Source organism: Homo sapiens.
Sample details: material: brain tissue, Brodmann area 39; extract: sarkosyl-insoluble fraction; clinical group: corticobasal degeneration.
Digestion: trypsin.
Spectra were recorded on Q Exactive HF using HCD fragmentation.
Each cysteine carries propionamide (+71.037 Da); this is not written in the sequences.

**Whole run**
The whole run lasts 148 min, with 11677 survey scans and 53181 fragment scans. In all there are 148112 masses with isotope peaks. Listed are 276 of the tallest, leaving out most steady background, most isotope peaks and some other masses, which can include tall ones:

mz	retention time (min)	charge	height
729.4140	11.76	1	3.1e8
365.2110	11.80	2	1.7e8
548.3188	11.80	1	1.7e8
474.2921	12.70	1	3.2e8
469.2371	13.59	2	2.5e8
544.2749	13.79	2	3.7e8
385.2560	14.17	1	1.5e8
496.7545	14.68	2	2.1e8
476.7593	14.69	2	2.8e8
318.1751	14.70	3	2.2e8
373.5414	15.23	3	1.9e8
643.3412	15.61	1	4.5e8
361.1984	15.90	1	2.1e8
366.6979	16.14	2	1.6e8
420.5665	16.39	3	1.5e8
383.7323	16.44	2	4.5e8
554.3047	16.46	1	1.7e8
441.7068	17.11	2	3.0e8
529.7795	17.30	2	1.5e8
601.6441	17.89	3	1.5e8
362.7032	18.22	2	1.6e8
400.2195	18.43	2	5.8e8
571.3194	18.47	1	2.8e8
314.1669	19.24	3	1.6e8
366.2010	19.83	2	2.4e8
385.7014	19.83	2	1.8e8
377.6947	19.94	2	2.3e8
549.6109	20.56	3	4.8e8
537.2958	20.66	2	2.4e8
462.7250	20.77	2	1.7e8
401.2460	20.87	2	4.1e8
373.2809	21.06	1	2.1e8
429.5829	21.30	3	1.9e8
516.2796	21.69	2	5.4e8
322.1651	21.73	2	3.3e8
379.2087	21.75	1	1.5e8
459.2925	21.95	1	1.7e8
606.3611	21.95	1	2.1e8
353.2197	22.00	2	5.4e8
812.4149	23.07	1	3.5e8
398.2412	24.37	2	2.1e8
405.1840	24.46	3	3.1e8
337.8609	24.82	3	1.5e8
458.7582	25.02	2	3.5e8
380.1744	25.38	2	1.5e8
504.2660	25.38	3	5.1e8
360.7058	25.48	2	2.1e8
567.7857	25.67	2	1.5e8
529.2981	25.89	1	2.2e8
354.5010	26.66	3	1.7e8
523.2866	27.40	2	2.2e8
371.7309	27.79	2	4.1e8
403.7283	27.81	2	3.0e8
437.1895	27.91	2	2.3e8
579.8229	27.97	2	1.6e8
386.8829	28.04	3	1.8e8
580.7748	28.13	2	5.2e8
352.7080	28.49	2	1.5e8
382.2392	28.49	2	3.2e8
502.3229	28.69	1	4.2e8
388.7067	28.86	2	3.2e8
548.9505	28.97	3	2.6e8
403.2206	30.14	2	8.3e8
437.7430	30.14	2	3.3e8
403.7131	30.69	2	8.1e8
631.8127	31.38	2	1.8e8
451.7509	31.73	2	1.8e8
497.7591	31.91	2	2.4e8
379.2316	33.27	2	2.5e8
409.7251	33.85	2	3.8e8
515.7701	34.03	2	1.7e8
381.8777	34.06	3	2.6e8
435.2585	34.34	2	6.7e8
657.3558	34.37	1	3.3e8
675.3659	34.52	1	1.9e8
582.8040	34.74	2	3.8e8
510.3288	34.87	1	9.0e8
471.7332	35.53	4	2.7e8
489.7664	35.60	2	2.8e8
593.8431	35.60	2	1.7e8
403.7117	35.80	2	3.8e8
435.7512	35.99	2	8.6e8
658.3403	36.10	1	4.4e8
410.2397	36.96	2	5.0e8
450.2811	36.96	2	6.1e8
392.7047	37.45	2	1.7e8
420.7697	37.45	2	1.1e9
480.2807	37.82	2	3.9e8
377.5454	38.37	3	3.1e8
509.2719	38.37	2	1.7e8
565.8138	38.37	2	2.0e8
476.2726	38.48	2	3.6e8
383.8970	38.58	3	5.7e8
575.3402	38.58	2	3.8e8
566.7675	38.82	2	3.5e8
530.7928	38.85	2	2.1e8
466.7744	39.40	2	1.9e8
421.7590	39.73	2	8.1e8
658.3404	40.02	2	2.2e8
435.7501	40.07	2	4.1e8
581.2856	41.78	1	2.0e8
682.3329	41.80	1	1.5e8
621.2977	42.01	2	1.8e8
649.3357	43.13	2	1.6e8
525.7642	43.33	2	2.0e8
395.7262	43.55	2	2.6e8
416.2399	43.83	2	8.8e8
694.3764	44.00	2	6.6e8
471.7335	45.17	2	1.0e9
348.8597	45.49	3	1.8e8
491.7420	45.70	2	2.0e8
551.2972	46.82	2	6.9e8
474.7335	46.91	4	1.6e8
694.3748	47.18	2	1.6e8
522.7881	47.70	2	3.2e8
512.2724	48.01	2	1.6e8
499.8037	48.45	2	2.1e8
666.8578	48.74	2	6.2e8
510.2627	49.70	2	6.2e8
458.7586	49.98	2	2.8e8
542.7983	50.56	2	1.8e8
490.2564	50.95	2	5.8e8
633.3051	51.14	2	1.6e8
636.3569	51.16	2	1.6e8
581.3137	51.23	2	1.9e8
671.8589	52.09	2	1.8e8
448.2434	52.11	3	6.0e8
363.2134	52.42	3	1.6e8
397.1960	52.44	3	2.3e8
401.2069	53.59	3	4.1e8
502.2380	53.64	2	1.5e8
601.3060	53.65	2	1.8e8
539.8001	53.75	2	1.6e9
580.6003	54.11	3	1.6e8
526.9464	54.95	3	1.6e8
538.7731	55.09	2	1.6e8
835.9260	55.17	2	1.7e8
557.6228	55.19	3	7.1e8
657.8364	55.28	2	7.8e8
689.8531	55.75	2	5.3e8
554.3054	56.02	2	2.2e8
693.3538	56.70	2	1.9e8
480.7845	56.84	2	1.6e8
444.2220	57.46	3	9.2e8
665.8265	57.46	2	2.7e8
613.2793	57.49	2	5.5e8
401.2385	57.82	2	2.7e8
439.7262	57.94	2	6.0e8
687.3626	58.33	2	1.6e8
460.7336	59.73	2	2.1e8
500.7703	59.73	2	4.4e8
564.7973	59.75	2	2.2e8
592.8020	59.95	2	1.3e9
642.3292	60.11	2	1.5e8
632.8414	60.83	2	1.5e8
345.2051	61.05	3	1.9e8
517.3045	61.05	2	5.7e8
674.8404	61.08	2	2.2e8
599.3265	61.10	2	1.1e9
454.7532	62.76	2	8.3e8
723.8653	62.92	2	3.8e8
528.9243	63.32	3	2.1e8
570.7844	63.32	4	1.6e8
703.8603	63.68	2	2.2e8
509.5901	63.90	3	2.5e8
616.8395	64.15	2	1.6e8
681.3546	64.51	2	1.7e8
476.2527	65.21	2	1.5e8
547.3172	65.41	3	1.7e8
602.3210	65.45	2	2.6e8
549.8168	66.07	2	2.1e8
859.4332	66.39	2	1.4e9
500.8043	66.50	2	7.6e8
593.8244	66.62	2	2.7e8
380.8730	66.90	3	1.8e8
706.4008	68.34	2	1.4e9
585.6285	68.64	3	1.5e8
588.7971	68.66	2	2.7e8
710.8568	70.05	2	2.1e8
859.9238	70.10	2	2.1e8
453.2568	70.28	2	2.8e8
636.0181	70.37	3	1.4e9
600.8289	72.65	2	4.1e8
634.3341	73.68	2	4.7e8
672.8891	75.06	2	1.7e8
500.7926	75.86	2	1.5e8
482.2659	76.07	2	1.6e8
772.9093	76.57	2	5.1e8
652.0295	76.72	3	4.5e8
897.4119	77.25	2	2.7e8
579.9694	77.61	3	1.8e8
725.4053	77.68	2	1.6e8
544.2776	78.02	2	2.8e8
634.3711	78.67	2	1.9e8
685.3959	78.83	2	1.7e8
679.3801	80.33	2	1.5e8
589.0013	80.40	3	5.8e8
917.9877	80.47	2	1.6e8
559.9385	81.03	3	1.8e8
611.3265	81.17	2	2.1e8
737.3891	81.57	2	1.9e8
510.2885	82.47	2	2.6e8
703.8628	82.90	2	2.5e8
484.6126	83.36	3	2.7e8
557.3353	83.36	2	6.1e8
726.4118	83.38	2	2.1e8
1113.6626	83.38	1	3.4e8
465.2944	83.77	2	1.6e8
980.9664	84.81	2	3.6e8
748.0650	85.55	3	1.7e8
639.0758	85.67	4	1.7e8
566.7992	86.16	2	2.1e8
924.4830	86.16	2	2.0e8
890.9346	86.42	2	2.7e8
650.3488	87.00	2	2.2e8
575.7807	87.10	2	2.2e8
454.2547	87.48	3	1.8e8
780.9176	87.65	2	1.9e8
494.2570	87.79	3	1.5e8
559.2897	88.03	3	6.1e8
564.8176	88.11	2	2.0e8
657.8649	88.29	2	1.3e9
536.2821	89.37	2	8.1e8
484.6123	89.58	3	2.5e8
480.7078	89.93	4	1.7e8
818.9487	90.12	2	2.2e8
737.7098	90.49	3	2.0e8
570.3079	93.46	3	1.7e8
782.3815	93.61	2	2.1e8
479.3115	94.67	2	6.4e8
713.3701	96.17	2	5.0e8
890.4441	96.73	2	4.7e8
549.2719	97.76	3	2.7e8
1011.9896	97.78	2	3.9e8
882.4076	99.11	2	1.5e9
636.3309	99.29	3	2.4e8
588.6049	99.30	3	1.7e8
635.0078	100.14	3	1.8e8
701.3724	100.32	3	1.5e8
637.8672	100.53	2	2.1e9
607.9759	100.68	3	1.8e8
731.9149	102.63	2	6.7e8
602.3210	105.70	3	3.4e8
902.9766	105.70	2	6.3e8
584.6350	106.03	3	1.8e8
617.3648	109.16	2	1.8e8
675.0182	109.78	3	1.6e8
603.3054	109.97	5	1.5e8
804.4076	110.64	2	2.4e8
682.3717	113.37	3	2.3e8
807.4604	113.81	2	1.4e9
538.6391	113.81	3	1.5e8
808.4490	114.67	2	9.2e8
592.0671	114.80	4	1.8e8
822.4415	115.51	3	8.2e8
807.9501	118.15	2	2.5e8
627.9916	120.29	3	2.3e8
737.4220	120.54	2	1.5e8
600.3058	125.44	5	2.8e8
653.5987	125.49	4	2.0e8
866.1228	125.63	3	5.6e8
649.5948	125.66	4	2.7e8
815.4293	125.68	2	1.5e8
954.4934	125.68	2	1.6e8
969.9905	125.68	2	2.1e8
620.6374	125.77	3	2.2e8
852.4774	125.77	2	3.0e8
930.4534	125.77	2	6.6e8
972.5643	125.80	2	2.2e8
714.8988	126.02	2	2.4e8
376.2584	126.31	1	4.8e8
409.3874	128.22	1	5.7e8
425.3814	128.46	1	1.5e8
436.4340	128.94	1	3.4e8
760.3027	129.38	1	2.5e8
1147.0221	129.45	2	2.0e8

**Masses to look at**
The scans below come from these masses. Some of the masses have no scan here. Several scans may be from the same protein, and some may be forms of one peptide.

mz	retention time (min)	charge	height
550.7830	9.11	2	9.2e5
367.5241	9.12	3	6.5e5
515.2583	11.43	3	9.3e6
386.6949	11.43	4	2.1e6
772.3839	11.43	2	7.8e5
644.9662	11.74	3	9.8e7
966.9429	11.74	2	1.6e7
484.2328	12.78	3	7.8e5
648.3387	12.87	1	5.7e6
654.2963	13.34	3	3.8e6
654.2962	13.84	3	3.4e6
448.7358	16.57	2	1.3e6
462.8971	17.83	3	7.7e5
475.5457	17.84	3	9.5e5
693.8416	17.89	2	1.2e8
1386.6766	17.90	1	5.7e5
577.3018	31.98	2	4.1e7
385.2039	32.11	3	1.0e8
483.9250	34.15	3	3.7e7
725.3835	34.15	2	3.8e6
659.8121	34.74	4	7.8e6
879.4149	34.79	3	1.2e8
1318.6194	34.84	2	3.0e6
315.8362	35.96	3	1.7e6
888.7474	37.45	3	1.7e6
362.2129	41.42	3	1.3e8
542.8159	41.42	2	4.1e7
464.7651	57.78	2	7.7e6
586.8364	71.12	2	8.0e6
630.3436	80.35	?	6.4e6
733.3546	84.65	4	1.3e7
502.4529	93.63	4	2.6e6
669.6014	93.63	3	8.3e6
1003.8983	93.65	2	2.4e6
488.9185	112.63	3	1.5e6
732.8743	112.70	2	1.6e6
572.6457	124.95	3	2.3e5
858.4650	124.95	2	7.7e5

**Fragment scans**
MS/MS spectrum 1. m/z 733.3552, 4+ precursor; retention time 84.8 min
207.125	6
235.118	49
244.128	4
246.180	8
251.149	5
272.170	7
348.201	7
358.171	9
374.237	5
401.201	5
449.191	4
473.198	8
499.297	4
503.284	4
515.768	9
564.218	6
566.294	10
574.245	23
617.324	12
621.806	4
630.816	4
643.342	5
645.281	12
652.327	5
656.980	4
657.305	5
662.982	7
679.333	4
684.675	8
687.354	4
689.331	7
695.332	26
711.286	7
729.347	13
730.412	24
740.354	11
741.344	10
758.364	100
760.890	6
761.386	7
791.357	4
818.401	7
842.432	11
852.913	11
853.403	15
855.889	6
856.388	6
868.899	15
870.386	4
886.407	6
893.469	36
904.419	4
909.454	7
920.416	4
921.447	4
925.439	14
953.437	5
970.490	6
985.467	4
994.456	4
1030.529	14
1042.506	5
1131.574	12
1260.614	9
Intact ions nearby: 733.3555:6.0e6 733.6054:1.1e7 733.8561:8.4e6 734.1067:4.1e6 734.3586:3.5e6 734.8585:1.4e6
Assignment: LATDKNDP(ox)HLCDFIETHYLNEQVK (likely)
Protein: Ferritin heavy chain (FTH1, P02794), if the peptide is right
Peak annotations:
246.180: y2
374.237: y3
503.284: y4
617.324: y5
730.412: y6
893.469: y7
1030.529: y8
515.768: y8²⁺
1131.574: y9
566.294: y9²⁺
1260.614: y10
630.816: y10²⁺
687.354: y11²⁺
760.890: y12²⁺
818.401: y13²⁺
401.201: b4
643.342: b6
758.364: b7
621.806: y10-H2O²⁺
740.354: b7-H2O
741.344: b7-NH3
853.403: b8-H2O
244.128: internal DK
251.149: internal HL
358.171: internal DKN
473.198: internal DKND
761.386: y12²⁺ 13C

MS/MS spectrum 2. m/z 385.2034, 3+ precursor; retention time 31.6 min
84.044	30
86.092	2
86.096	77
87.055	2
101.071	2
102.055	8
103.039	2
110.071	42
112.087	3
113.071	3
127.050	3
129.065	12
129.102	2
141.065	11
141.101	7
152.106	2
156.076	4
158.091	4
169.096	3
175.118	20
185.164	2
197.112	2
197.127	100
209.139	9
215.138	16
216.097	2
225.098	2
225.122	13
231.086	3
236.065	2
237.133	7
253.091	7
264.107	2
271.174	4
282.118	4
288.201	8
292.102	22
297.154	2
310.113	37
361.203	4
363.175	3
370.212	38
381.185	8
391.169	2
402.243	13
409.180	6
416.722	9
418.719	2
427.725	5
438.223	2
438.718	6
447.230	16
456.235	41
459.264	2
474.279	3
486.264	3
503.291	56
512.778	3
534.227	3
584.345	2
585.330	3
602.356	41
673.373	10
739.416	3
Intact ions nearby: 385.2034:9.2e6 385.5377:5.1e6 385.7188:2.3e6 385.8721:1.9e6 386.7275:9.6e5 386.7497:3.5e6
Assignment: ELGDHVTNLR (near certain)
Protein: Ferritin heavy chain (FTH1, P02794)
Peak annotations:
175.118: y1
288.201: y2
402.243: y3
503.291: y4
602.356: y5
739.416: y6
370.212: y6²⁺
427.725: y7²⁺
456.235: y8²⁺
512.778: y9²⁺
158.091: y1-NH3
271.174: y2-NH3
486.264: y4-NH3
584.345: y5-H2O
585.330: y5-NH3
361.203: y6-H2O²⁺
418.719: y7-H2O²⁺
447.230: y8-H2O²⁺
225.122: b2-H2O
534.227: b5-H2O
102.055: a1
215.138: a2
209.139: internal HV-CO
216.097: internal TN
225.098: internal DH-CO
237.133: internal HV
253.091: internal DH
310.113: internal GDH
409.180: internal GDHV
84.044: imm(E-H2O)
86.096: imm(L/I)
87.055: imm(N)
110.071: imm(H)
112.087: imm(R-NH3)

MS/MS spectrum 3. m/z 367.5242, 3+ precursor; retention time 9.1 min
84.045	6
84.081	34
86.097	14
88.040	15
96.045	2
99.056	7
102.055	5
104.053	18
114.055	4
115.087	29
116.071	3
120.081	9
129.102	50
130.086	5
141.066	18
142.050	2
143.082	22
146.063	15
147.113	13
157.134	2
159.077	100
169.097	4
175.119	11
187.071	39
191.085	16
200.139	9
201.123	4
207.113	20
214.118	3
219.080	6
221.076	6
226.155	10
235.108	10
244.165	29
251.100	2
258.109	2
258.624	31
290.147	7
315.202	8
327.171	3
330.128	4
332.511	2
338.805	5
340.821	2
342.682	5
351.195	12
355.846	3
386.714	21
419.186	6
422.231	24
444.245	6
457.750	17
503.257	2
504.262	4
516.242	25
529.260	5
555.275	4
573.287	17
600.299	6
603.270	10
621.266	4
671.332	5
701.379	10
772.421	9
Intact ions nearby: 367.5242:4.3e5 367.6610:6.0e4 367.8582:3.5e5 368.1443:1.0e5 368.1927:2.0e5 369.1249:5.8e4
Assignment: DAAAAKEEAPK (near certain)
Protein: Brain acid soluble protein 1 (BASP1, P80723)
Peak annotations:
147.113: y1
244.165: y2
315.202: y3
444.245: y4
573.287: y5
701.379: y6
351.195: y6²⁺
772.421: y7
386.714: y7²⁺
422.231: y8²⁺
457.750: y9²⁺
187.071: b2
258.109: b3
129.102: y1-H2O
130.086: y1-NH3
226.155: y2-H2O
555.275: y5-H2O
342.682: y6-NH3²⁺
88.040: a1
159.077: a2
115.087: internal AA-CO
143.082: internal AA
169.097: internal AP
200.139: internal AK
214.118: internal AAA
330.128: internal EEA
84.045: imm(E-H2O)
84.081: imm(K-NH3)
102.055: imm(E)

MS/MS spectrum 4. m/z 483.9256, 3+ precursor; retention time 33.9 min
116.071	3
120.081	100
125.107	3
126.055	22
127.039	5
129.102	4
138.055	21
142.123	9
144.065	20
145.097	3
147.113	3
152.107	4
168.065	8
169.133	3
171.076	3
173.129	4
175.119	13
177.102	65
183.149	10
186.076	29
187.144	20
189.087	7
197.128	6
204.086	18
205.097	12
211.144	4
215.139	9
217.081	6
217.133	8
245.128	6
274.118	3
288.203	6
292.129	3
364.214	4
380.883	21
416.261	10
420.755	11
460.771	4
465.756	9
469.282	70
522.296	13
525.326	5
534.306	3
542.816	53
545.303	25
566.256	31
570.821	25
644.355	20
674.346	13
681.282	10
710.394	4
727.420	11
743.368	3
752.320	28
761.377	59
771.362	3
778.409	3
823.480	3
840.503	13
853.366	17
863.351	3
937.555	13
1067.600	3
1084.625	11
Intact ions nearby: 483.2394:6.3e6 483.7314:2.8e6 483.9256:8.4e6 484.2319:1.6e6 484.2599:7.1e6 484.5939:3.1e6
Assignment: FPITTPRPR plus O-linked sugar of composition HexNAc1Hex1 (+365.132 Da), site not determined (very likely)
Protein: Hyaluronan and proteoglycan link protein 2 (HAPLN2, Q9GZV7)
Peak annotations:
175.119: y1
525.326: y4
727.420: y6
364.214: y6²⁺
840.503: y7
420.755: y7²⁺
937.555: y8
469.282: y8²⁺
245.128: b2
710.394: y6-NH3
823.480: y7-NH3
460.771: y8-NH3²⁺
217.133: a2
138.055: HexNAc fragment oxonium
144.065: HexNAc fragment oxonium
168.065: HexNAc-2H2O oxonium
186.076: HexNAc-H2O oxonium
204.086: HexNAc oxonium
542.816: Y0²⁺
644.355: Y1²⁺
1084.625: Y0
183.149: internal PI-CO
187.144: internal IT-CO
197.128: internal IT-H2O
211.144: internal PI
215.139: internal IT
120.081: imm(F)

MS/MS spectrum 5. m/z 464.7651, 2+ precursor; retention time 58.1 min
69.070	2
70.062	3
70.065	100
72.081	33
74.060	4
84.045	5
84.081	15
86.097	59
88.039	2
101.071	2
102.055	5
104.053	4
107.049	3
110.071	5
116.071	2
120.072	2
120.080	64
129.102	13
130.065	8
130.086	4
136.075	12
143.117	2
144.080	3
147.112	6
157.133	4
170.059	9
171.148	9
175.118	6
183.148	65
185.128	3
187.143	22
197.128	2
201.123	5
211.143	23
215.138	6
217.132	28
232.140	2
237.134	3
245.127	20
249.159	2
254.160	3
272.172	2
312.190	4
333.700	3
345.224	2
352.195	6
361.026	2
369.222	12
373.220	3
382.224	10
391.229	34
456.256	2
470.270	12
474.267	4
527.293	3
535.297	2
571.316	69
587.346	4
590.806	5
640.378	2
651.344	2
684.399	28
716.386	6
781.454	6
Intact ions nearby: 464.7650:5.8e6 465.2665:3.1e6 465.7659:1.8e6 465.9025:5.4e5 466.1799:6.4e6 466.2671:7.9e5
Assignment: FPITTPRP (near certain)
Protein: Hyaluronan and proteoglycan link protein 2 (HAPLN2, Q9GZV7)
Peak annotations:
116.071: y1
272.172: y2
369.222: y3
470.270: y4
571.316: y5
684.399: y6
781.454: y7
391.229: y7²⁺
245.127: b2
254.160: y2-H2O
352.195: y3-NH3
333.700: y6-H2O²⁺
382.224: y7-H2O²⁺
217.132: a2
183.148: internal PI-CO
187.143: internal IT-CO
197.128: internal IT-H2O
211.143: internal PI
215.138: internal IT
312.190: internal PIT
456.256: internal TTPR
70.065: imm(P)
74.060: imm(T)
86.097: imm(L/I)
120.080: imm(F)

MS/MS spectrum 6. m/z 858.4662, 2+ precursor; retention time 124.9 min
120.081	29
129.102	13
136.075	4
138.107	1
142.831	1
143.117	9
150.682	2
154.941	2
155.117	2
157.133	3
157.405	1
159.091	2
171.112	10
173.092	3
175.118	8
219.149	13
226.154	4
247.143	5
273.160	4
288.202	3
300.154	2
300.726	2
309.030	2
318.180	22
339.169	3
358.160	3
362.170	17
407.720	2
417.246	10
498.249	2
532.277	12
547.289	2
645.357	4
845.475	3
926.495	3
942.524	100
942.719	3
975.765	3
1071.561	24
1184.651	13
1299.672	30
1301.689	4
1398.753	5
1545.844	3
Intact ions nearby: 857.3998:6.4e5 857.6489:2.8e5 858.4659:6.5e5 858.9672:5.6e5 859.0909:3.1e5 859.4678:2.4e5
Assignment: AVFVDLEPTVIDEIR (near certain)
Protein: Tubulin alpha-4A chain (TUBA4A, P68366)
Peak annotations:
175.118: y1
288.202: y2
845.475: y7
942.524: y8
1398.753: y12
171.112: b2
318.180: b3
417.246: b4
532.277: b5
645.357: b6
1071.561: b10
1184.651: b11
1299.672: b12
143.117: a2
219.149: internal VF-CO
247.143: internal VF
358.160: internal DLE
362.170: internal FVD
120.081: imm(F)

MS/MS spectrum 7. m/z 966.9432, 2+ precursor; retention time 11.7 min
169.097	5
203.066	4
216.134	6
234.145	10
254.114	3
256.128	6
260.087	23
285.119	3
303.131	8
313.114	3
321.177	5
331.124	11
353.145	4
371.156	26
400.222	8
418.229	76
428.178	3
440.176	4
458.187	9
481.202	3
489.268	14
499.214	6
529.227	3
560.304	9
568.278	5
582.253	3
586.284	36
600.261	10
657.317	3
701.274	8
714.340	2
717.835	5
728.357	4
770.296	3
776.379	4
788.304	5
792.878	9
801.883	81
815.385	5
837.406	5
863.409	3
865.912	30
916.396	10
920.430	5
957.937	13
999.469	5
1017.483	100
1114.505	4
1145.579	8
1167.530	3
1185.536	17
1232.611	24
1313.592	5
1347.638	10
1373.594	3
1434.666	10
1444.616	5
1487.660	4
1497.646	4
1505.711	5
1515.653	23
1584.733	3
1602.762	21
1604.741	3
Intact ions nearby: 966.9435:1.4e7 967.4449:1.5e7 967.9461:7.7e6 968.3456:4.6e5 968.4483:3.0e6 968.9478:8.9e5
Assignment: SDGAPASDSKPGSSEAAPSSK (near certain)
Protein: Brain acid soluble protein 1 (BASP1, P80723)
Peak annotations:
234.145: y2
321.177: y3
418.229: y4
489.268: y5
560.304: y6
776.379: y8
863.409: y9
920.430: y10
1017.483: y11
1145.579: y12
1232.611: y13
1347.638: y14
1434.666: y15
717.835: y15²⁺
1505.711: y16
1602.762: y17
801.883: y17²⁺
837.406: y18²⁺
865.912: y19²⁺
203.066: b2
260.087: b3
331.124: b4
428.178: b5
499.214: b6
701.274: b8
788.304: b9
916.396: b10
1444.616: b16
1515.653: b17
216.134: y2-H2O
400.222: y4-H2O
999.469: y11-H2O
792.878: y17-H2O²⁺
313.114: b4-H2O
481.202: b6-H2O
770.296: b9-H2O
1497.646: b17-H2O
303.131: a4
1487.660: a17
957.937: p-H2O²⁺
169.097: internal AP
256.128: internal PAS
371.156: internal PASD
458.187: internal PASDS
529.227: internal PGSSEA
586.284: internal PASDSK

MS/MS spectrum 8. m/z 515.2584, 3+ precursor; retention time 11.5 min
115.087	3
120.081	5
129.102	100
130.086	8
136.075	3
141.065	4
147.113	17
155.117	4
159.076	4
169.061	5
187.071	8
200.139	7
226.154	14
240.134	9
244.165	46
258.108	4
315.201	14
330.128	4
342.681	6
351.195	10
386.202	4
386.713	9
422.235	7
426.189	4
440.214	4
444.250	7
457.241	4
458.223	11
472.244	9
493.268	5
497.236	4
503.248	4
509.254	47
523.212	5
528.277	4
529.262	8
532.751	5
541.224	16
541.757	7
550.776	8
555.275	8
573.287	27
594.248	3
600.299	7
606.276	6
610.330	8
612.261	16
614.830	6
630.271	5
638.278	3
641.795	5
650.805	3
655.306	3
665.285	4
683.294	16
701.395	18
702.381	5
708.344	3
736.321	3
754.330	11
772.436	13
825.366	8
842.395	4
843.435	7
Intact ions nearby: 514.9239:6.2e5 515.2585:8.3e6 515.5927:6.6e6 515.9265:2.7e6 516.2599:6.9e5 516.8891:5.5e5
Relative to scan 3, the neutral mass is about 443.20 Da heavier. The peaks in common include scan 3's y1, y2, y3, y4, y5, y6²⁺, y7²⁺ and y8²⁺. Shifted by that mass: that scan's b2 to 630.271 (b6 here).
Assignment: EGEKDAAAAKEEAPK (near certain)
Protein: Brain acid soluble protein 1 (BASP1, P80723)
Peak annotations:
147.113: y1
244.165: y2
315.201: y3
444.250: y4
573.287: y5
351.195: y6²⁺
386.713: y7²⁺
422.235: y8²⁺
493.268: y10²⁺
550.776: y11²⁺
614.830: y12²⁺
472.244: y14³⁺
187.071: b2
630.271: b6
650.805: b13²⁺
129.102: y1-H2O
130.086: y1-NH3
226.154: y2-H2O
555.275: y5-H2O
342.681: y6-NH3²⁺
169.061: b2-H2O
541.224: b5-H2O
612.261: b6-H2O
683.294: b7-H2O
754.330: b8-H2O
825.366: b9-H2O
541.757: b11-H2O²⁺
606.276: b12-H2O²⁺
641.795: b13-H2O²⁺
159.076: a2
509.254: p-H2O³⁺
200.139: internal AK
258.108: internal DAA
330.128: internal EEA
386.202: internal KDAA
458.223: internal AKEE

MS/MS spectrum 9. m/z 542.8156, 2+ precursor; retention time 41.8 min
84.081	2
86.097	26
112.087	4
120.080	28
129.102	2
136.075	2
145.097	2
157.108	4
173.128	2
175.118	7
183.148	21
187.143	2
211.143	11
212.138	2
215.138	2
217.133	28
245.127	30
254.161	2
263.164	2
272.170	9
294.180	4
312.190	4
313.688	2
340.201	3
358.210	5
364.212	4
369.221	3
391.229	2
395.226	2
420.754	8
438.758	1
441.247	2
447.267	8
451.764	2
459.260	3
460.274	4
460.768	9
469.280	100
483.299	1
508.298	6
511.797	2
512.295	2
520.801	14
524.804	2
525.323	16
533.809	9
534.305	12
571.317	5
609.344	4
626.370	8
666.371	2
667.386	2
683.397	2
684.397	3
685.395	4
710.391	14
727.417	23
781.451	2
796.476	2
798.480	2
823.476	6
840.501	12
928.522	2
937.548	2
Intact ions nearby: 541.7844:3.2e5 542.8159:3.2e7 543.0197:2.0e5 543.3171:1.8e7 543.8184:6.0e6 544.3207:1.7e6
Against scan 5, the neutral mass is about 156.10 Da heavier. The peaks in common include scan 5's b2. Shifted by that mass: that scan's y1 to 272.170 (y2 here), y3 to 525.323 (y4 here), y4 to 626.370 (y5 here), y5 to 727.417 (y6 here), y6 to 840.501 (y7 here).
Assignment: FPITTPRPR (near certain)
Protein: Hyaluronan and proteoglycan link protein 2 (HAPLN2, Q9GZV7)
Peak annotations:
175.118: y1
272.170: y2
525.323: y4
263.164: y4²⁺
626.370: y5
313.688: y5²⁺
727.417: y6
364.212: y6²⁺
840.501: y7
420.754: y7²⁺
937.548: y8
469.280: y8²⁺
245.127: b2
358.210: b3
459.260: b4
157.108: y1-H2O
254.161: y2-H2O
508.298: y4-NH3
609.344: y5-NH3
710.391: y6-NH3
823.476: y7-NH3
460.274: y8-H2O²⁺
460.768: y8-NH3²⁺
340.201: b3-H2O
441.247: b4-H2O
217.133: a2
533.809: p-H2O²⁺
534.305: p-NH3²⁺
183.148: internal PI-CO
187.143: internal IT-CO
211.143: internal PI
215.138: internal IT
294.180: internal PIT-H2O
312.190: internal PIT
86.097: imm(L/I)
112.087: imm(R-NH3)
120.080: imm(F)

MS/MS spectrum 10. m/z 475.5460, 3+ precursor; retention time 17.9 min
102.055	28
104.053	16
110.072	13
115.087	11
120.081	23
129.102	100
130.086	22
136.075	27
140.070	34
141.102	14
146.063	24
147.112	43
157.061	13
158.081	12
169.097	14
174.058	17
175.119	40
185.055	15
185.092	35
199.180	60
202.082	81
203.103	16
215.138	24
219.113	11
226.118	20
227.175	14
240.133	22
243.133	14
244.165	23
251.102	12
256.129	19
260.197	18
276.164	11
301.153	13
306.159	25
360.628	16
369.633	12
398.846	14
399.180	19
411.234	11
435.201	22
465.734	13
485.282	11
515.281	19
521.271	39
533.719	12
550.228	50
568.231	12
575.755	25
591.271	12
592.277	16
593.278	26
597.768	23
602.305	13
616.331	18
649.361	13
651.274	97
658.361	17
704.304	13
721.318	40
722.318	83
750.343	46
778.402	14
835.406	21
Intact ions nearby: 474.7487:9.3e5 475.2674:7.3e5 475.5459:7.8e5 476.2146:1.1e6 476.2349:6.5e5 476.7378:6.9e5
Assignment: ETPAATEAPSSTPK and a calcium ion in place of two protons (+37.947 Da), position not fixed by the fragments (toss-up)
Protein: Brain acid soluble protein 1 (BASP1, P80723), if the peptide is right
Peak annotations:
147.112: y1
244.165: y2
616.331: y6
597.768: y12²⁺
398.846: y12³⁺
129.102: y1-H2O
130.086: y1-NH3
102.055: a1
203.103: a2
399.180: y12³⁺ 13C

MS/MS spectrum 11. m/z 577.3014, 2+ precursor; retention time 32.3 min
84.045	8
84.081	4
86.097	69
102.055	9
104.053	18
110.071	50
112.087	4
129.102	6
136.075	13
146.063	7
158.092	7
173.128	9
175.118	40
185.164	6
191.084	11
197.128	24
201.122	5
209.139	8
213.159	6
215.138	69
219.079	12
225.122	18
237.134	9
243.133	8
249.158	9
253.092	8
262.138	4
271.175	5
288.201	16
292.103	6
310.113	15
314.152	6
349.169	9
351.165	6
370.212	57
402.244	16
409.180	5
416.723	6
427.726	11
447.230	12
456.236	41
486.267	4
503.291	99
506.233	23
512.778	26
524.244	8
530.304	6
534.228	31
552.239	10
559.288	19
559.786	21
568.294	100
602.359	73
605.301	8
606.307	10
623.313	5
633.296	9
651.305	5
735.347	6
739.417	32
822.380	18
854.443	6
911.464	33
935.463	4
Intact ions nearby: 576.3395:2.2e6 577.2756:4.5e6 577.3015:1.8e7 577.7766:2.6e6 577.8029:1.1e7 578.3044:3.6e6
The same neutral mass as scan 2, in a different charge state. Recurring here: scan 2's y3, y4, y5, y6, y6²⁺, y7²⁺, y8²⁺ and y9²⁺.
Assignment: ELGDHVTNLR (near certain)
Protein: Ferritin heavy chain (FTH1, P02794)
Peak annotations:
175.118: y1
288.201: y2
402.244: y3
503.291: y4
602.359: y5
739.417: y6
370.212: y6²⁺
854.443: y7
427.726: y7²⁺
911.464: y8
456.236: y8²⁺
512.778: y9²⁺
243.133: b2
552.239: b5
651.305: b6
158.092: y1-NH3
271.175: y2-NH3
486.267: y4-NH3
447.230: y8-H2O²⁺
225.122: b2-H2O
534.228: b5-H2O
633.296: b6-H2O
102.055: a1
215.138: a2
524.244: a5
623.313: a6
568.294: p-H2O²⁺
173.128: internal VT-CO
201.122: internal VT
209.139: internal HV-CO
237.134: internal HV
253.092: internal DH
310.113: internal GDH
409.180: internal GDHV
84.045: imm(E-H2O)
86.097: imm(L/I)
110.071: imm(H)
112.087: imm(R-NH3)
Likely also present: MSISEGTVSDK, charge 2, m/z 577.27; its peaks: b2 219.079, y2 262.138, y3 349.169, y6 606.307, y7 735.347, y8 822.380, y9 935.463

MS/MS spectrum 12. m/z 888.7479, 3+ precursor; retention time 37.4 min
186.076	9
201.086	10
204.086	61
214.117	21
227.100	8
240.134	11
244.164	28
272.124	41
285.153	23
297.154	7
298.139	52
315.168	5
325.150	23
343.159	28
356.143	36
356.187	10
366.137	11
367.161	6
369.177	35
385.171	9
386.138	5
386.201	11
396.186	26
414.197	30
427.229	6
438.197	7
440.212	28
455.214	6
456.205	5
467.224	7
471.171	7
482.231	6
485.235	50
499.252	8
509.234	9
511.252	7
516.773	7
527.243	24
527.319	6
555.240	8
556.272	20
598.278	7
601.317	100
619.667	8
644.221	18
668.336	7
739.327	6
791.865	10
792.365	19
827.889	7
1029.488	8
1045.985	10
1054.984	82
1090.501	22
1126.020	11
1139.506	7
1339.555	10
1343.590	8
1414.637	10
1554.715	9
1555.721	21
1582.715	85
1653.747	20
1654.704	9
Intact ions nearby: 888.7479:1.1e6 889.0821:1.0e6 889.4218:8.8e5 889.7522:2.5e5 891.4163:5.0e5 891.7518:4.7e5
Assignment: AAEAAAAPAESAAPAAGEEPS(fo)KEEGEPK (long shot)
Protein: Brain acid soluble protein 1 (BASP1, P80723), if the peptide is right
Peak annotations:
244.164: y2
1343.590: y12
1414.637: y13
1582.715: y15
791.865: y15²⁺
1653.747: y16
1054.984: y21²⁺
1090.501: y22²⁺
1126.020: y23²⁺
272.124: b3
343.159: b4
414.197: b5
485.235: b6
556.272: b7
1139.506: y10-H2O
1045.985: y21-H2O²⁺
325.150: b4-H2O
396.186: b5-H2O
467.224: b6-H2O
315.168: a4
386.201: a5
201.086: internal AE
214.117: internal AAA
227.100: internal EP
240.134: internal AAP
285.153: internal AAAA
297.154: internal PAAG
298.139: internal PAE
356.143: internal EEP
369.177: internal APAE
385.171: internal PAES
456.205: internal PAESA
471.171: internal EEPS(fo)
527.243: internal PAESAA
555.240: internal PAAGEE

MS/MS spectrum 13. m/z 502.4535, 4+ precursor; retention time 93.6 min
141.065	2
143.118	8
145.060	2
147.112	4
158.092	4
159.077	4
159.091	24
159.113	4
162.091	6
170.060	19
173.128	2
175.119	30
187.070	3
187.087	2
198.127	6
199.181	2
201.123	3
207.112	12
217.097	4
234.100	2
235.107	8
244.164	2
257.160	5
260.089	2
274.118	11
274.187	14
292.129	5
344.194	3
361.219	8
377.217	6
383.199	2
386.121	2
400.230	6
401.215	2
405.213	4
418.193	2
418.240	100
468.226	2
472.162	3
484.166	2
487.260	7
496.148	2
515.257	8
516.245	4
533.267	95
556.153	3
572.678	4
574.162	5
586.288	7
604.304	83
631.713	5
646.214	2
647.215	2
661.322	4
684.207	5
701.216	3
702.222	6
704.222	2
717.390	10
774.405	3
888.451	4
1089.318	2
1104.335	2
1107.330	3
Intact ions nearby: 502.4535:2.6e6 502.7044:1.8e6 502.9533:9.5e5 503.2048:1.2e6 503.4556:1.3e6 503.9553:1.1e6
Assignment: FSGLDQCDGGWLADGSVR with an iron(III) ion in place of three protons (+52.911 Da); the site is not settled (very likely)
Protein: Hyaluronan and proteoglycan link protein 2 (HAPLN2, Q9GZV7)
Peak annotations:
175.119: y1
274.187: y2
361.219: y3
418.240: y4
533.267: y5
604.304: y6
717.390: y7
235.107: b2
292.129: b3
405.213: b4
701.216: b6
1104.335: b10
158.092: y1-NH3
257.160: y2-NH3
344.194: y3-NH3
400.230: y4-H2O
401.215: y4-NH3
515.257: y5-H2O
516.245: y5-NH3
586.288: y6-H2O
217.097: b2-H2O
274.118: b3-H2O
207.112: a2
377.217: a4
145.060: internal SG
159.077: internal AD-CO
187.070: internal AD
260.089: internal DGS
159.091: imm(W)

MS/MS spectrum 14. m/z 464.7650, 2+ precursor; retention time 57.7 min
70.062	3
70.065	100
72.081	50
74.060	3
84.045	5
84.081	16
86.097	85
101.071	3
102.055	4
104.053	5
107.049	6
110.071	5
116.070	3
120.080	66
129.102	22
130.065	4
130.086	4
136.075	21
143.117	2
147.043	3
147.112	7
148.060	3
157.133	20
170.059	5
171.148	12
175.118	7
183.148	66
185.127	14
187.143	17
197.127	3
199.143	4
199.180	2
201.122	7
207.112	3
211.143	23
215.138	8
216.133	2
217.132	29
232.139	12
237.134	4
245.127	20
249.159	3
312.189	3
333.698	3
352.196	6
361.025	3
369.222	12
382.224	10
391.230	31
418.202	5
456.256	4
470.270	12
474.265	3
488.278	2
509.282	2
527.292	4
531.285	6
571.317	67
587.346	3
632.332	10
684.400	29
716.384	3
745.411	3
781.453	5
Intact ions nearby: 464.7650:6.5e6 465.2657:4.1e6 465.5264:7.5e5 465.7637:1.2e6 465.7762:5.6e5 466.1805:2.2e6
The same precursor as scan 5 and at about the same time. Shared peaks include that scan's b2, y1, y3, y4, y5, y6, y7 and y7²⁺.
Assignment: FPITTPRP (near certain)
Protein: Hyaluronan and proteoglycan link protein 2 (HAPLN2, Q9GZV7)
Peak annotations:
116.070: y1
369.222: y3
470.270: y4
571.317: y5
684.400: y6
781.453: y7
391.230: y7²⁺
245.127: b2
352.196: y3-NH3
333.698: y6-H2O²⁺
382.224: y7-H2O²⁺
217.132: a2
183.148: internal PI-CO
187.143: internal IT-CO
197.127: internal IT-H2O
211.143: internal PI
215.138: internal IT
312.189: internal PIT
456.256: internal TTPR
70.065: imm(P)
74.060: imm(T)
86.097: imm(L/I)
120.080: imm(F)

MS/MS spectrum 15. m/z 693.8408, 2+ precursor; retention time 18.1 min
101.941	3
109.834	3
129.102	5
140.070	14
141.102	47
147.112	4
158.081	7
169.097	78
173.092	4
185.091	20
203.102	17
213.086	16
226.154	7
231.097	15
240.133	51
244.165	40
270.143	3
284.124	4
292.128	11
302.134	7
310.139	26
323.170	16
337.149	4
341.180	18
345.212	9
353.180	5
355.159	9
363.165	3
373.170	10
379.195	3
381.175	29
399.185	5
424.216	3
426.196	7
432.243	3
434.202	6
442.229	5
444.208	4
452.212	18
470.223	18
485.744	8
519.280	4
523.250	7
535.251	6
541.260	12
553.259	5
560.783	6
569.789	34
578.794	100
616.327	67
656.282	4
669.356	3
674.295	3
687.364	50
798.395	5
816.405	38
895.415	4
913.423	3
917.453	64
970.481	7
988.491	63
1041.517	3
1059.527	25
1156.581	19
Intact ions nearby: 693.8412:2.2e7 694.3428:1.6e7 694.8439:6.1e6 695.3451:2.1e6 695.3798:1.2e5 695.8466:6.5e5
Assignment: ETPAATEAPSSTPK (near certain)
Protein: Brain acid soluble protein 1 (BASP1, P80723)
Peak annotations:
147.112: y1
244.165: y2
345.212: y3
432.243: y4
519.280: y5
616.327: y6
687.364: y7
816.405: y8
917.453: y9
988.491: y10
1059.527: y11
1156.581: y12
578.794: y12²⁺
231.097: b2
399.185: b4
470.223: b5
129.102: y1-H2O
226.154: y2-H2O
669.356: y7-H2O
798.395: y8-H2O
970.481: y10-H2O
485.744: y10-H2O²⁺
1041.517: y11-H2O
569.789: y12-H2O²⁺
213.086: b2-H2O
310.139: b3-H2O
381.175: b4-H2O
452.212: b5-H2O
553.259: b6-H2O
203.102: a2
442.229: a5
141.102: internal PA-CO
169.097: internal PA
173.092: internal AT
185.091: internal PS
240.133: internal PAA
270.143: internal TPA
284.124: internal ATE-H2O
302.134: internal ATE
341.180: internal TPAA
373.170: internal AATE
541.260: internal PAATEA

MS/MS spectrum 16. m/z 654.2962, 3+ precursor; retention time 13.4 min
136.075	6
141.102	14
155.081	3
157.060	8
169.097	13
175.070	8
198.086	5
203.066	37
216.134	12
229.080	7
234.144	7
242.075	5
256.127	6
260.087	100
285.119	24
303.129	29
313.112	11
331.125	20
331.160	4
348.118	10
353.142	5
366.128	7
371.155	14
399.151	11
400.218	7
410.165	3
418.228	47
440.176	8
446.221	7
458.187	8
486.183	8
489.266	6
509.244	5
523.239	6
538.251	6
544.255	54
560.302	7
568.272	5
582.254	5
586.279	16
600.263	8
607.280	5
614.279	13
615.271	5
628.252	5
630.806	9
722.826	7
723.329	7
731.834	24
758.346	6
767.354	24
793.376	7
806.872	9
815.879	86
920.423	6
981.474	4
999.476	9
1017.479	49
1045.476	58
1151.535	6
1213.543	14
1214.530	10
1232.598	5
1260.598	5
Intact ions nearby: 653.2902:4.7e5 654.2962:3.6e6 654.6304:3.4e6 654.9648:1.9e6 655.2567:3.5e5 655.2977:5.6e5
Compared with scan 7, this peptide measures about 27.99 Da heavier. The peaks in common include that scan's b3, b4, y2, y4, y5, y6, y10 and y11. Moved by the same mass, divided by the ion's charge: scan 7's y13 to 1260.598, y15²⁺ to 731.834, y17²⁺ to 815.879.
Assignment: SDGAPASDS(fo)KPGSSEAAPSSK (likely) / SDGAPAS(fo)DSKPGSSEAAPSSK (long shot)
The doubt is over which residue is modified.
Protein: Brain acid soluble protein 1 (BASP1, P80723)
Peak annotations for the leading candidate:
234.144: y2
418.228: y4
489.266: y5
560.302: y6
920.423: y10
1017.479: y11
509.244: y11²⁺
1260.598: y13
630.806: y13²⁺
731.834: y15²⁺
767.354: y16²⁺
815.879: y17²⁺
203.066: b2
260.087: b3
331.125: b4
216.134: y2-H2O
400.218: y4-H2O
999.476: y11-H2O
722.826: y15-H2O²⁺
758.346: y16-H2O²⁺
806.872: y17-H2O²⁺
242.075: b3-H2O
313.112: b4-H2O
410.165: b5-H2O
628.252: b14-NH3²⁺
175.070: a2
303.129: a4
141.102: internal AP-CO
155.081: internal PG
169.097: internal AP
256.127: internal PAS
371.155: internal PASD
458.187: internal PGSSE
486.183: internal PASDS(fo)
614.279: internal PASDS(fo)K
723.329: y15-H2O²⁺ 13C

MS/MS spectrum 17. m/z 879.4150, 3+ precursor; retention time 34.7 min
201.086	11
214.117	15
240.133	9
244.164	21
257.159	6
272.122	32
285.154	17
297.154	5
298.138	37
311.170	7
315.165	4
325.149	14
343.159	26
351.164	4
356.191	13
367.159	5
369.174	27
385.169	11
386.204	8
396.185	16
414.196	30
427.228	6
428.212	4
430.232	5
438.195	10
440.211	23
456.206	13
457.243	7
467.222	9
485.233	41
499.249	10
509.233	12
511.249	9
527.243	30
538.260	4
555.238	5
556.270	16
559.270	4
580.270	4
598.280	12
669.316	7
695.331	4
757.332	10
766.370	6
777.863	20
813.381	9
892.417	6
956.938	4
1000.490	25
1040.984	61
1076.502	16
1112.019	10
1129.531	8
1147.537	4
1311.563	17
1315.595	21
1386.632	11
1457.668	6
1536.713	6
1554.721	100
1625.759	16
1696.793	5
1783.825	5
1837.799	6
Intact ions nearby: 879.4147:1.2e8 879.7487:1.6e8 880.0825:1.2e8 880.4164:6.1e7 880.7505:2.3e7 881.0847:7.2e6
Assignment: AAEAAAAPAESAAPAAGEEPSKEEGEPK (near certain)
Protein: Brain acid soluble protein 1 (BASP1, P80723)
Peak annotations:
244.164: y2
559.270: y5
1000.490: y9
1129.531: y10
1315.595: y12
1386.632: y13
1457.668: y14
1554.721: y15
777.863: y15²⁺
1625.759: y16
813.381: y16²⁺
1696.793: y17
1783.825: y18
892.417: y18²⁺
956.938: y19²⁺
1040.984: y21²⁺
1076.502: y22²⁺
1112.019: y23²⁺
1147.537: y24²⁺
272.122: b3
343.159: b4
414.196: b5
485.233: b6
556.270: b7
1536.713: y15-H2O
325.149: b4-H2O
396.185: b5-H2O
467.222: b6-H2O
538.260: b7-H2O
315.165: a4
386.204: a5
201.086: internal AE
214.117: internal AAA
240.133: internal AAP
285.154: internal AAAA
297.154: internal PAAG
298.138: internal PAE
311.170: internal AAAP
369.174: internal APAE
385.169: internal PAES
456.206: internal PAESA
527.243: internal PAESAA
555.238: internal PAAGEE

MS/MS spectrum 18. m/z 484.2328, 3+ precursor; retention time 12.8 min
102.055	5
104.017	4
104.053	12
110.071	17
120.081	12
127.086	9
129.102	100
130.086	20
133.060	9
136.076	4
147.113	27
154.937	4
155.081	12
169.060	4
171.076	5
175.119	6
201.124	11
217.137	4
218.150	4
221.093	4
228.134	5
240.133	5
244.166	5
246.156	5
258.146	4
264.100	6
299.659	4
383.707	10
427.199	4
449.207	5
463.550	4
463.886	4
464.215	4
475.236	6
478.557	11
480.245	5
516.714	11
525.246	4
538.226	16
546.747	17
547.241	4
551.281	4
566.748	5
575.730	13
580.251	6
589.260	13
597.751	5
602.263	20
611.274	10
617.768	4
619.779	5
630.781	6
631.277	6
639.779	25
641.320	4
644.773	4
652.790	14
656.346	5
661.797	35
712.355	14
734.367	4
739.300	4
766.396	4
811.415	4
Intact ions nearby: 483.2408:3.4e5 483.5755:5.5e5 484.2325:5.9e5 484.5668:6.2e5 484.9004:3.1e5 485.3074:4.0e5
Assignment: KTEWSREEEEK (likely)
Peak annotations:
147.113: y1
546.747: y8²⁺
611.274: y9²⁺
661.797: y10²⁺
652.790: b10²⁺
129.102: y1-H2O
130.086: y1-NH3
258.146: y2-H2O
602.263: y9-H2O²⁺
478.557: p-NH3³⁺
102.055: imm(E)

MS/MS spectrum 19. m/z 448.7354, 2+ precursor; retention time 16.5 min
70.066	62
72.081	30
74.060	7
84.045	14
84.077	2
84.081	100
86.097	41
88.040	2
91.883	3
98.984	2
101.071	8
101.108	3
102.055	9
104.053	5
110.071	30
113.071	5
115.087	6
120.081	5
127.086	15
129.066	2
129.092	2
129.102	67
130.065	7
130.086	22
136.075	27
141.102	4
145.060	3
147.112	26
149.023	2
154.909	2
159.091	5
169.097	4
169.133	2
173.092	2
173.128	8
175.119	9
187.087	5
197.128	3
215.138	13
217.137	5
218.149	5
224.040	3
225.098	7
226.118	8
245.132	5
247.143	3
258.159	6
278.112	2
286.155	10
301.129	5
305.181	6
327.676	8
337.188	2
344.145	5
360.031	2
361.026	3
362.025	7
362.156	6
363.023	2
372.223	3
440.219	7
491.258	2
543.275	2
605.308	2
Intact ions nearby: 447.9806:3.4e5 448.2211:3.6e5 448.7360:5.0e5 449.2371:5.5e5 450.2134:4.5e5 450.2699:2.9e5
Assignment: KYNWSAK (near certain)
Protein: Large ribosomal subunit protein eL37 (RPL37, P61927)
Peak annotations:
147.112: y1
218.149: y2
305.181: y3
491.258: y4
605.308: y5
129.102: y1-H2O
130.086: y1-NH3
101.108: a1
440.219: p-NH3²⁺
84.081: imm(K-NH3)
136.075: imm(Y)
159.091: imm(W)

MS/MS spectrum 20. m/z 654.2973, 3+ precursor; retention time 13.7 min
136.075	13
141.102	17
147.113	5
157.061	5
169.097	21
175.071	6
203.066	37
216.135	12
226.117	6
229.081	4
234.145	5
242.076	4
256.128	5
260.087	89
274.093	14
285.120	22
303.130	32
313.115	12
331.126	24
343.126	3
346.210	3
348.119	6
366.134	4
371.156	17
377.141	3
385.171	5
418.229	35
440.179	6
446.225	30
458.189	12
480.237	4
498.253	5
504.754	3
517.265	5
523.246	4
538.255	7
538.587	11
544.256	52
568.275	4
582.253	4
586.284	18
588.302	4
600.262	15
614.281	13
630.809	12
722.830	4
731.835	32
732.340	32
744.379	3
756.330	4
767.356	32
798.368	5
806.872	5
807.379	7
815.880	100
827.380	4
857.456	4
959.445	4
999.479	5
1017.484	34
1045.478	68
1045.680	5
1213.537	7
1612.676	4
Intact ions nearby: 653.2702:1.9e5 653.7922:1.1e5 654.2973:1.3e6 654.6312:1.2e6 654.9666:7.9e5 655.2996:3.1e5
Relative to scan 7, this peptide measures about 28.00 Da heavier. The peaks in common include that scan's b2, b3, b4 and y2. Shifted by that mass, divided by the ion's charge: scan 7's y4 to 446.225, y5 to 517.265, y6 to 588.302, y11 to 1045.478, y15²⁺ to 731.835.
Assignment: SDGAPASDSKPGSSEAAPS(fo)SK (very likely)
Protein: Brain acid soluble protein 1 (BASP1, P80723)
Peak annotations:
147.113: y1
234.145: y2
446.225: y4
517.265: y5
588.302: y6
1045.478: y11
523.246: y11²⁺
630.809: y13²⁺
731.835: y15²⁺
767.356: y16²⁺
815.880: y17²⁺
203.066: b2
260.087: b3
331.126: b4
806.872: b18²⁺
216.135: y2-H2O
722.830: y15-H2O²⁺
807.379: y17-NH3²⁺
242.076: b3-H2O
313.115: b4-H2O
175.071: a2
303.130: a4
141.102: internal AP-CO
169.097: internal AP
226.117: internal GAP
256.128: internal PAS
371.156: internal PASD
458.189: internal PASDS
586.284: internal PASDSK
732.340: y15²⁺ 13C

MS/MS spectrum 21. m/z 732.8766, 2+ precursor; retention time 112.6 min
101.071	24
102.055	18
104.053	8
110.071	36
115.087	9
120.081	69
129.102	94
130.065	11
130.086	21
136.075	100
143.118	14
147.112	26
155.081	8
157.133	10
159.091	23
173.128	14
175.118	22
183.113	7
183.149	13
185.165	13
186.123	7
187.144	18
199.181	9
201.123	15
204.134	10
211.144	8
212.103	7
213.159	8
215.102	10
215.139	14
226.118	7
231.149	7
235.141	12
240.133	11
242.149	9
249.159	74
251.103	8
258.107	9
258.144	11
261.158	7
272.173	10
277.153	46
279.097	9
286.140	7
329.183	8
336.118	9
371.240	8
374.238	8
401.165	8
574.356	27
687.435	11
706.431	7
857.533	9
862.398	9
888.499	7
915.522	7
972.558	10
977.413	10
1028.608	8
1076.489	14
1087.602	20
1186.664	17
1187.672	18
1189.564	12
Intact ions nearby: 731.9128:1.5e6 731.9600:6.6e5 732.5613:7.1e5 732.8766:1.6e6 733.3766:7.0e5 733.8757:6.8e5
Assignment: KFIVDYFFEEK (near certain)
Protein: Copine-5 (CPNE5, Q9HCH3)
Peak annotations:
147.112: y1
862.398: y6
977.413: y7
1076.489: y8
1189.564: y9
129.102: y1-H2O
130.086: y1-NH3
258.144: y2-H2O
371.240: b3-H2O
102.055: imm(E)
120.081: imm(F)
136.075: imm(Y)

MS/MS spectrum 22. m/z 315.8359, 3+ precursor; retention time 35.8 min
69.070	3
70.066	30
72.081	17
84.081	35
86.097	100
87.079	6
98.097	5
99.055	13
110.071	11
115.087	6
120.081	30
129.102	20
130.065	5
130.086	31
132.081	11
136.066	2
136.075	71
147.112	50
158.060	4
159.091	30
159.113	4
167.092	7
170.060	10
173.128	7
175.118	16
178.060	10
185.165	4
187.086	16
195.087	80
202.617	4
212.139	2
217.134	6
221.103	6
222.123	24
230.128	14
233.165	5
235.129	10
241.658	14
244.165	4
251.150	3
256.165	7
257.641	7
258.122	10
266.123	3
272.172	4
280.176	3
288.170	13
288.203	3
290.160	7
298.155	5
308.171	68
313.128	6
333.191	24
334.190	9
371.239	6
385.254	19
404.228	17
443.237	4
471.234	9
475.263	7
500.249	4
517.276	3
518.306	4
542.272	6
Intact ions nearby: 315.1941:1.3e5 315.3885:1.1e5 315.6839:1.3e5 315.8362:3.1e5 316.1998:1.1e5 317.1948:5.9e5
Assignment: GHLYAAWK (near certain)
Protein: Hyaluronan and proteoglycan link protein 2 (HAPLN2, Q9GZV7)
Peak annotations:
147.112: y1
333.191: y2
404.228: y3
202.617: y3²⁺
475.263: y4
195.087: b2
308.171: b3
471.234: b4
542.272: b5
129.102: y1-H2O
130.086: y1-NH3
290.160: b3-H2O
298.155: b6-H2O²⁺
167.092: a2
280.176: a3
443.237: a4
230.128: internal AW-CO
251.150: internal HL
258.122: internal AW
84.081: imm(K-NH3)
86.097: imm(L/I)
110.071: imm(H)
136.075: imm(Y)
159.091: imm(W)

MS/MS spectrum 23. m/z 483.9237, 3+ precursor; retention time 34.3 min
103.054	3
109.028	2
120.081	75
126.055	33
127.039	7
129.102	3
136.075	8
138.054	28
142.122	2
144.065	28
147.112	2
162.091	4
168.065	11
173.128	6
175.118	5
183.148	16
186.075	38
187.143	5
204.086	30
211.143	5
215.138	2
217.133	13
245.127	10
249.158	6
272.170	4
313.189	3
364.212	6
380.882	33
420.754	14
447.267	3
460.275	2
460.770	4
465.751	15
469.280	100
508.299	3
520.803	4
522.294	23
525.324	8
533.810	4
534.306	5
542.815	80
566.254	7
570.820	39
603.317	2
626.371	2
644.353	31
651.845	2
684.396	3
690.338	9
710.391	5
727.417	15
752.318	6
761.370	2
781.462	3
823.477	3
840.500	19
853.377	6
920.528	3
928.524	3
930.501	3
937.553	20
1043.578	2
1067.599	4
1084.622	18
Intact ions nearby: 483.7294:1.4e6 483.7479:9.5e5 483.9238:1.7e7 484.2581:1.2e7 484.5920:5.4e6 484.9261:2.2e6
Assignment: FPITTPRPR + O-linked sugar of composition HexNAc1Hex1 (+365.132 Da) (site open) (very likely)
Protein: Hyaluronan and proteoglycan link protein 2 (HAPLN2, Q9GZV7)
Peak annotations:
175.118: y1
272.170: y2
525.324: y4
626.371: y5
727.417: y6
364.212: y6²⁺
840.500: y7
420.754: y7²⁺
937.553: y8
469.280: y8²⁺
313.189: y8³⁺
245.127: b2
508.299: y4-NH3
710.391: y6-NH3
823.477: y7-NH3
920.528: y8-NH3
460.275: y8-H2O²⁺
460.770: y8-NH3²⁺
217.133: a2
138.054: HexNAc fragment oxonium
144.065: HexNAc fragment oxonium
168.065: HexNAc-2H2O oxonium
186.075: HexNAc-H2O oxonium
204.086: HexNAc oxonium
542.815: Y0²⁺
644.353: Y1²⁺
1084.622: Y0
183.148: internal PI-CO
187.143: internal IT-CO
211.143: internal PI
215.138: internal IT
120.081: imm(F)

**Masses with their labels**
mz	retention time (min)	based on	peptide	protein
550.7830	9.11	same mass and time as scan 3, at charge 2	DAAAAKEEAPK	BASP1
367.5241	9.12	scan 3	DAAAAKEEAPK	BASP1
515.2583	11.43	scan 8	EGEKDAAAAKEEAPK	BASP1
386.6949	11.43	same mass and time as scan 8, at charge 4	EGEKDAAAAKEEAPK	BASP1
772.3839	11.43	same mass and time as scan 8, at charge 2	EGEKDAAAAKEEAPK	BASP1
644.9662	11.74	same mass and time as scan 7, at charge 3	SDGAPASDSKPGSSEAAPSSK	BASP1
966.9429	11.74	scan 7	SDGAPASDSKPGSSEAAPSSK	BASP1
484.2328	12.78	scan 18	KTEWSREEEEK (uncertain)	-
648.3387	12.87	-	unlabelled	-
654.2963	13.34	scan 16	SDGAPASDS(fo)KPGSSEAAPSSK (site uncertain)	BASP1
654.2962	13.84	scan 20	SDGAPASDSKPGSSEAAPS(fo)SK	BASP1
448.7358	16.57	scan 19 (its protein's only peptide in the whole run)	KYNWSAK	RPL37 (rests on one peptide)
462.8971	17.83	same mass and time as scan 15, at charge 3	ETPAATEAPSSTPK	BASP1
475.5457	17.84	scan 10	ETPAATEAPSSTPK with a calcium ion in place of two protons (+37.947 Da) (unlocalised) (only a guess)	BASP1, if the peptide is right
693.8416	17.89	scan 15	ETPAATEAPSSTPK	BASP1
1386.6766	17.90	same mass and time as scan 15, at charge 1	ETPAATEAPSSTPK	BASP1
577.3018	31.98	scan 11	ELGDHVTNLR	FTH1
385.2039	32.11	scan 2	ELGDHVTNLR	FTH1
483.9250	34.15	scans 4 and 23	FPITTPRPR with O-linked sugar of composition HexNAc1Hex1 (+365.132 Da); the site is not settled	HAPLN2
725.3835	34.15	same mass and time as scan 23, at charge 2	FPITTPRPR + O-linked sugar of composition HexNAc1Hex1 (+365.132 Da) (site open)	HAPLN2
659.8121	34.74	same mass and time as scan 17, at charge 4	AAEAAAAPAESAAPAAGEEPSKEEGEPK	BASP1
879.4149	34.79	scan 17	AAEAAAAPAESAAPAAGEEPSKEEGEPK	BASP1
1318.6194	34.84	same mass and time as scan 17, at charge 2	AAEAAAAPAESAAPAAGEEPSKEEGEPK	BASP1
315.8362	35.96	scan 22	GHLYAAWK	HAPLN2
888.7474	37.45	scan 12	AAEAAAAPAESAAPAAGEEPS(fo)KEEGEPK (only a guess)	BASP1, if the peptide is right
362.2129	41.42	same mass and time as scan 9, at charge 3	FPITTPRPR	HAPLN2
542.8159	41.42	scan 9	FPITTPRPR	HAPLN2
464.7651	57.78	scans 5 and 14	FPITTPRP	HAPLN2
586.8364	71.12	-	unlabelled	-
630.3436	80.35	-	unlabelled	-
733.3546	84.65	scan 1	LATDKNDP(ox)HLCDFIETHYLNEQVK (uncertain)	FTH1, if the peptide is right
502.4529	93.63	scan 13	FSGLDQCDGGWLADGSVR with an iron(III) ion in place of three protons (+52.911 Da) (unlocalised)	HAPLN2
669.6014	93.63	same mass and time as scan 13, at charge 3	FSGLDQCDGGWLADGSVR + an iron(III) ion in place of three protons (+52.911 Da) (site open)	HAPLN2
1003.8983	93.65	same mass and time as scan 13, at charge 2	FSGLDQCDGGWLADGSVR with an iron(III) ion in place of three protons (+52.911 Da) (unlocalised)	HAPLN2
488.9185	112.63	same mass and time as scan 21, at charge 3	KFIVDYFFEEK	CPNE5
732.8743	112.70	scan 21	KFIVDYFFEEK	CPNE5
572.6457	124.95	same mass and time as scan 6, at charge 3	AVFVDLEPTVIDEIR	TUBA4A
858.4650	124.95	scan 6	AVFVDLEPTVIDEIR	TUBA4A

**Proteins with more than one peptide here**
- Scans 3, 7, 8, 15, 16, 17 and 20: 5 peptides of Brain acid soluble protein 1 (BASP1, P80723). These scans cover residues 70-84, 122-149 and 164-198 of its 227 residues. Scans 10 and 12 may belong here too.
- Scans 4, 5, 9, 13, 14, 22 and 23: 4 peptides of Hyaluronan and proteoglycan link protein 2 (HAPLN2, Q9GZV7). These scans cover residues 276-310 of its 340 residues.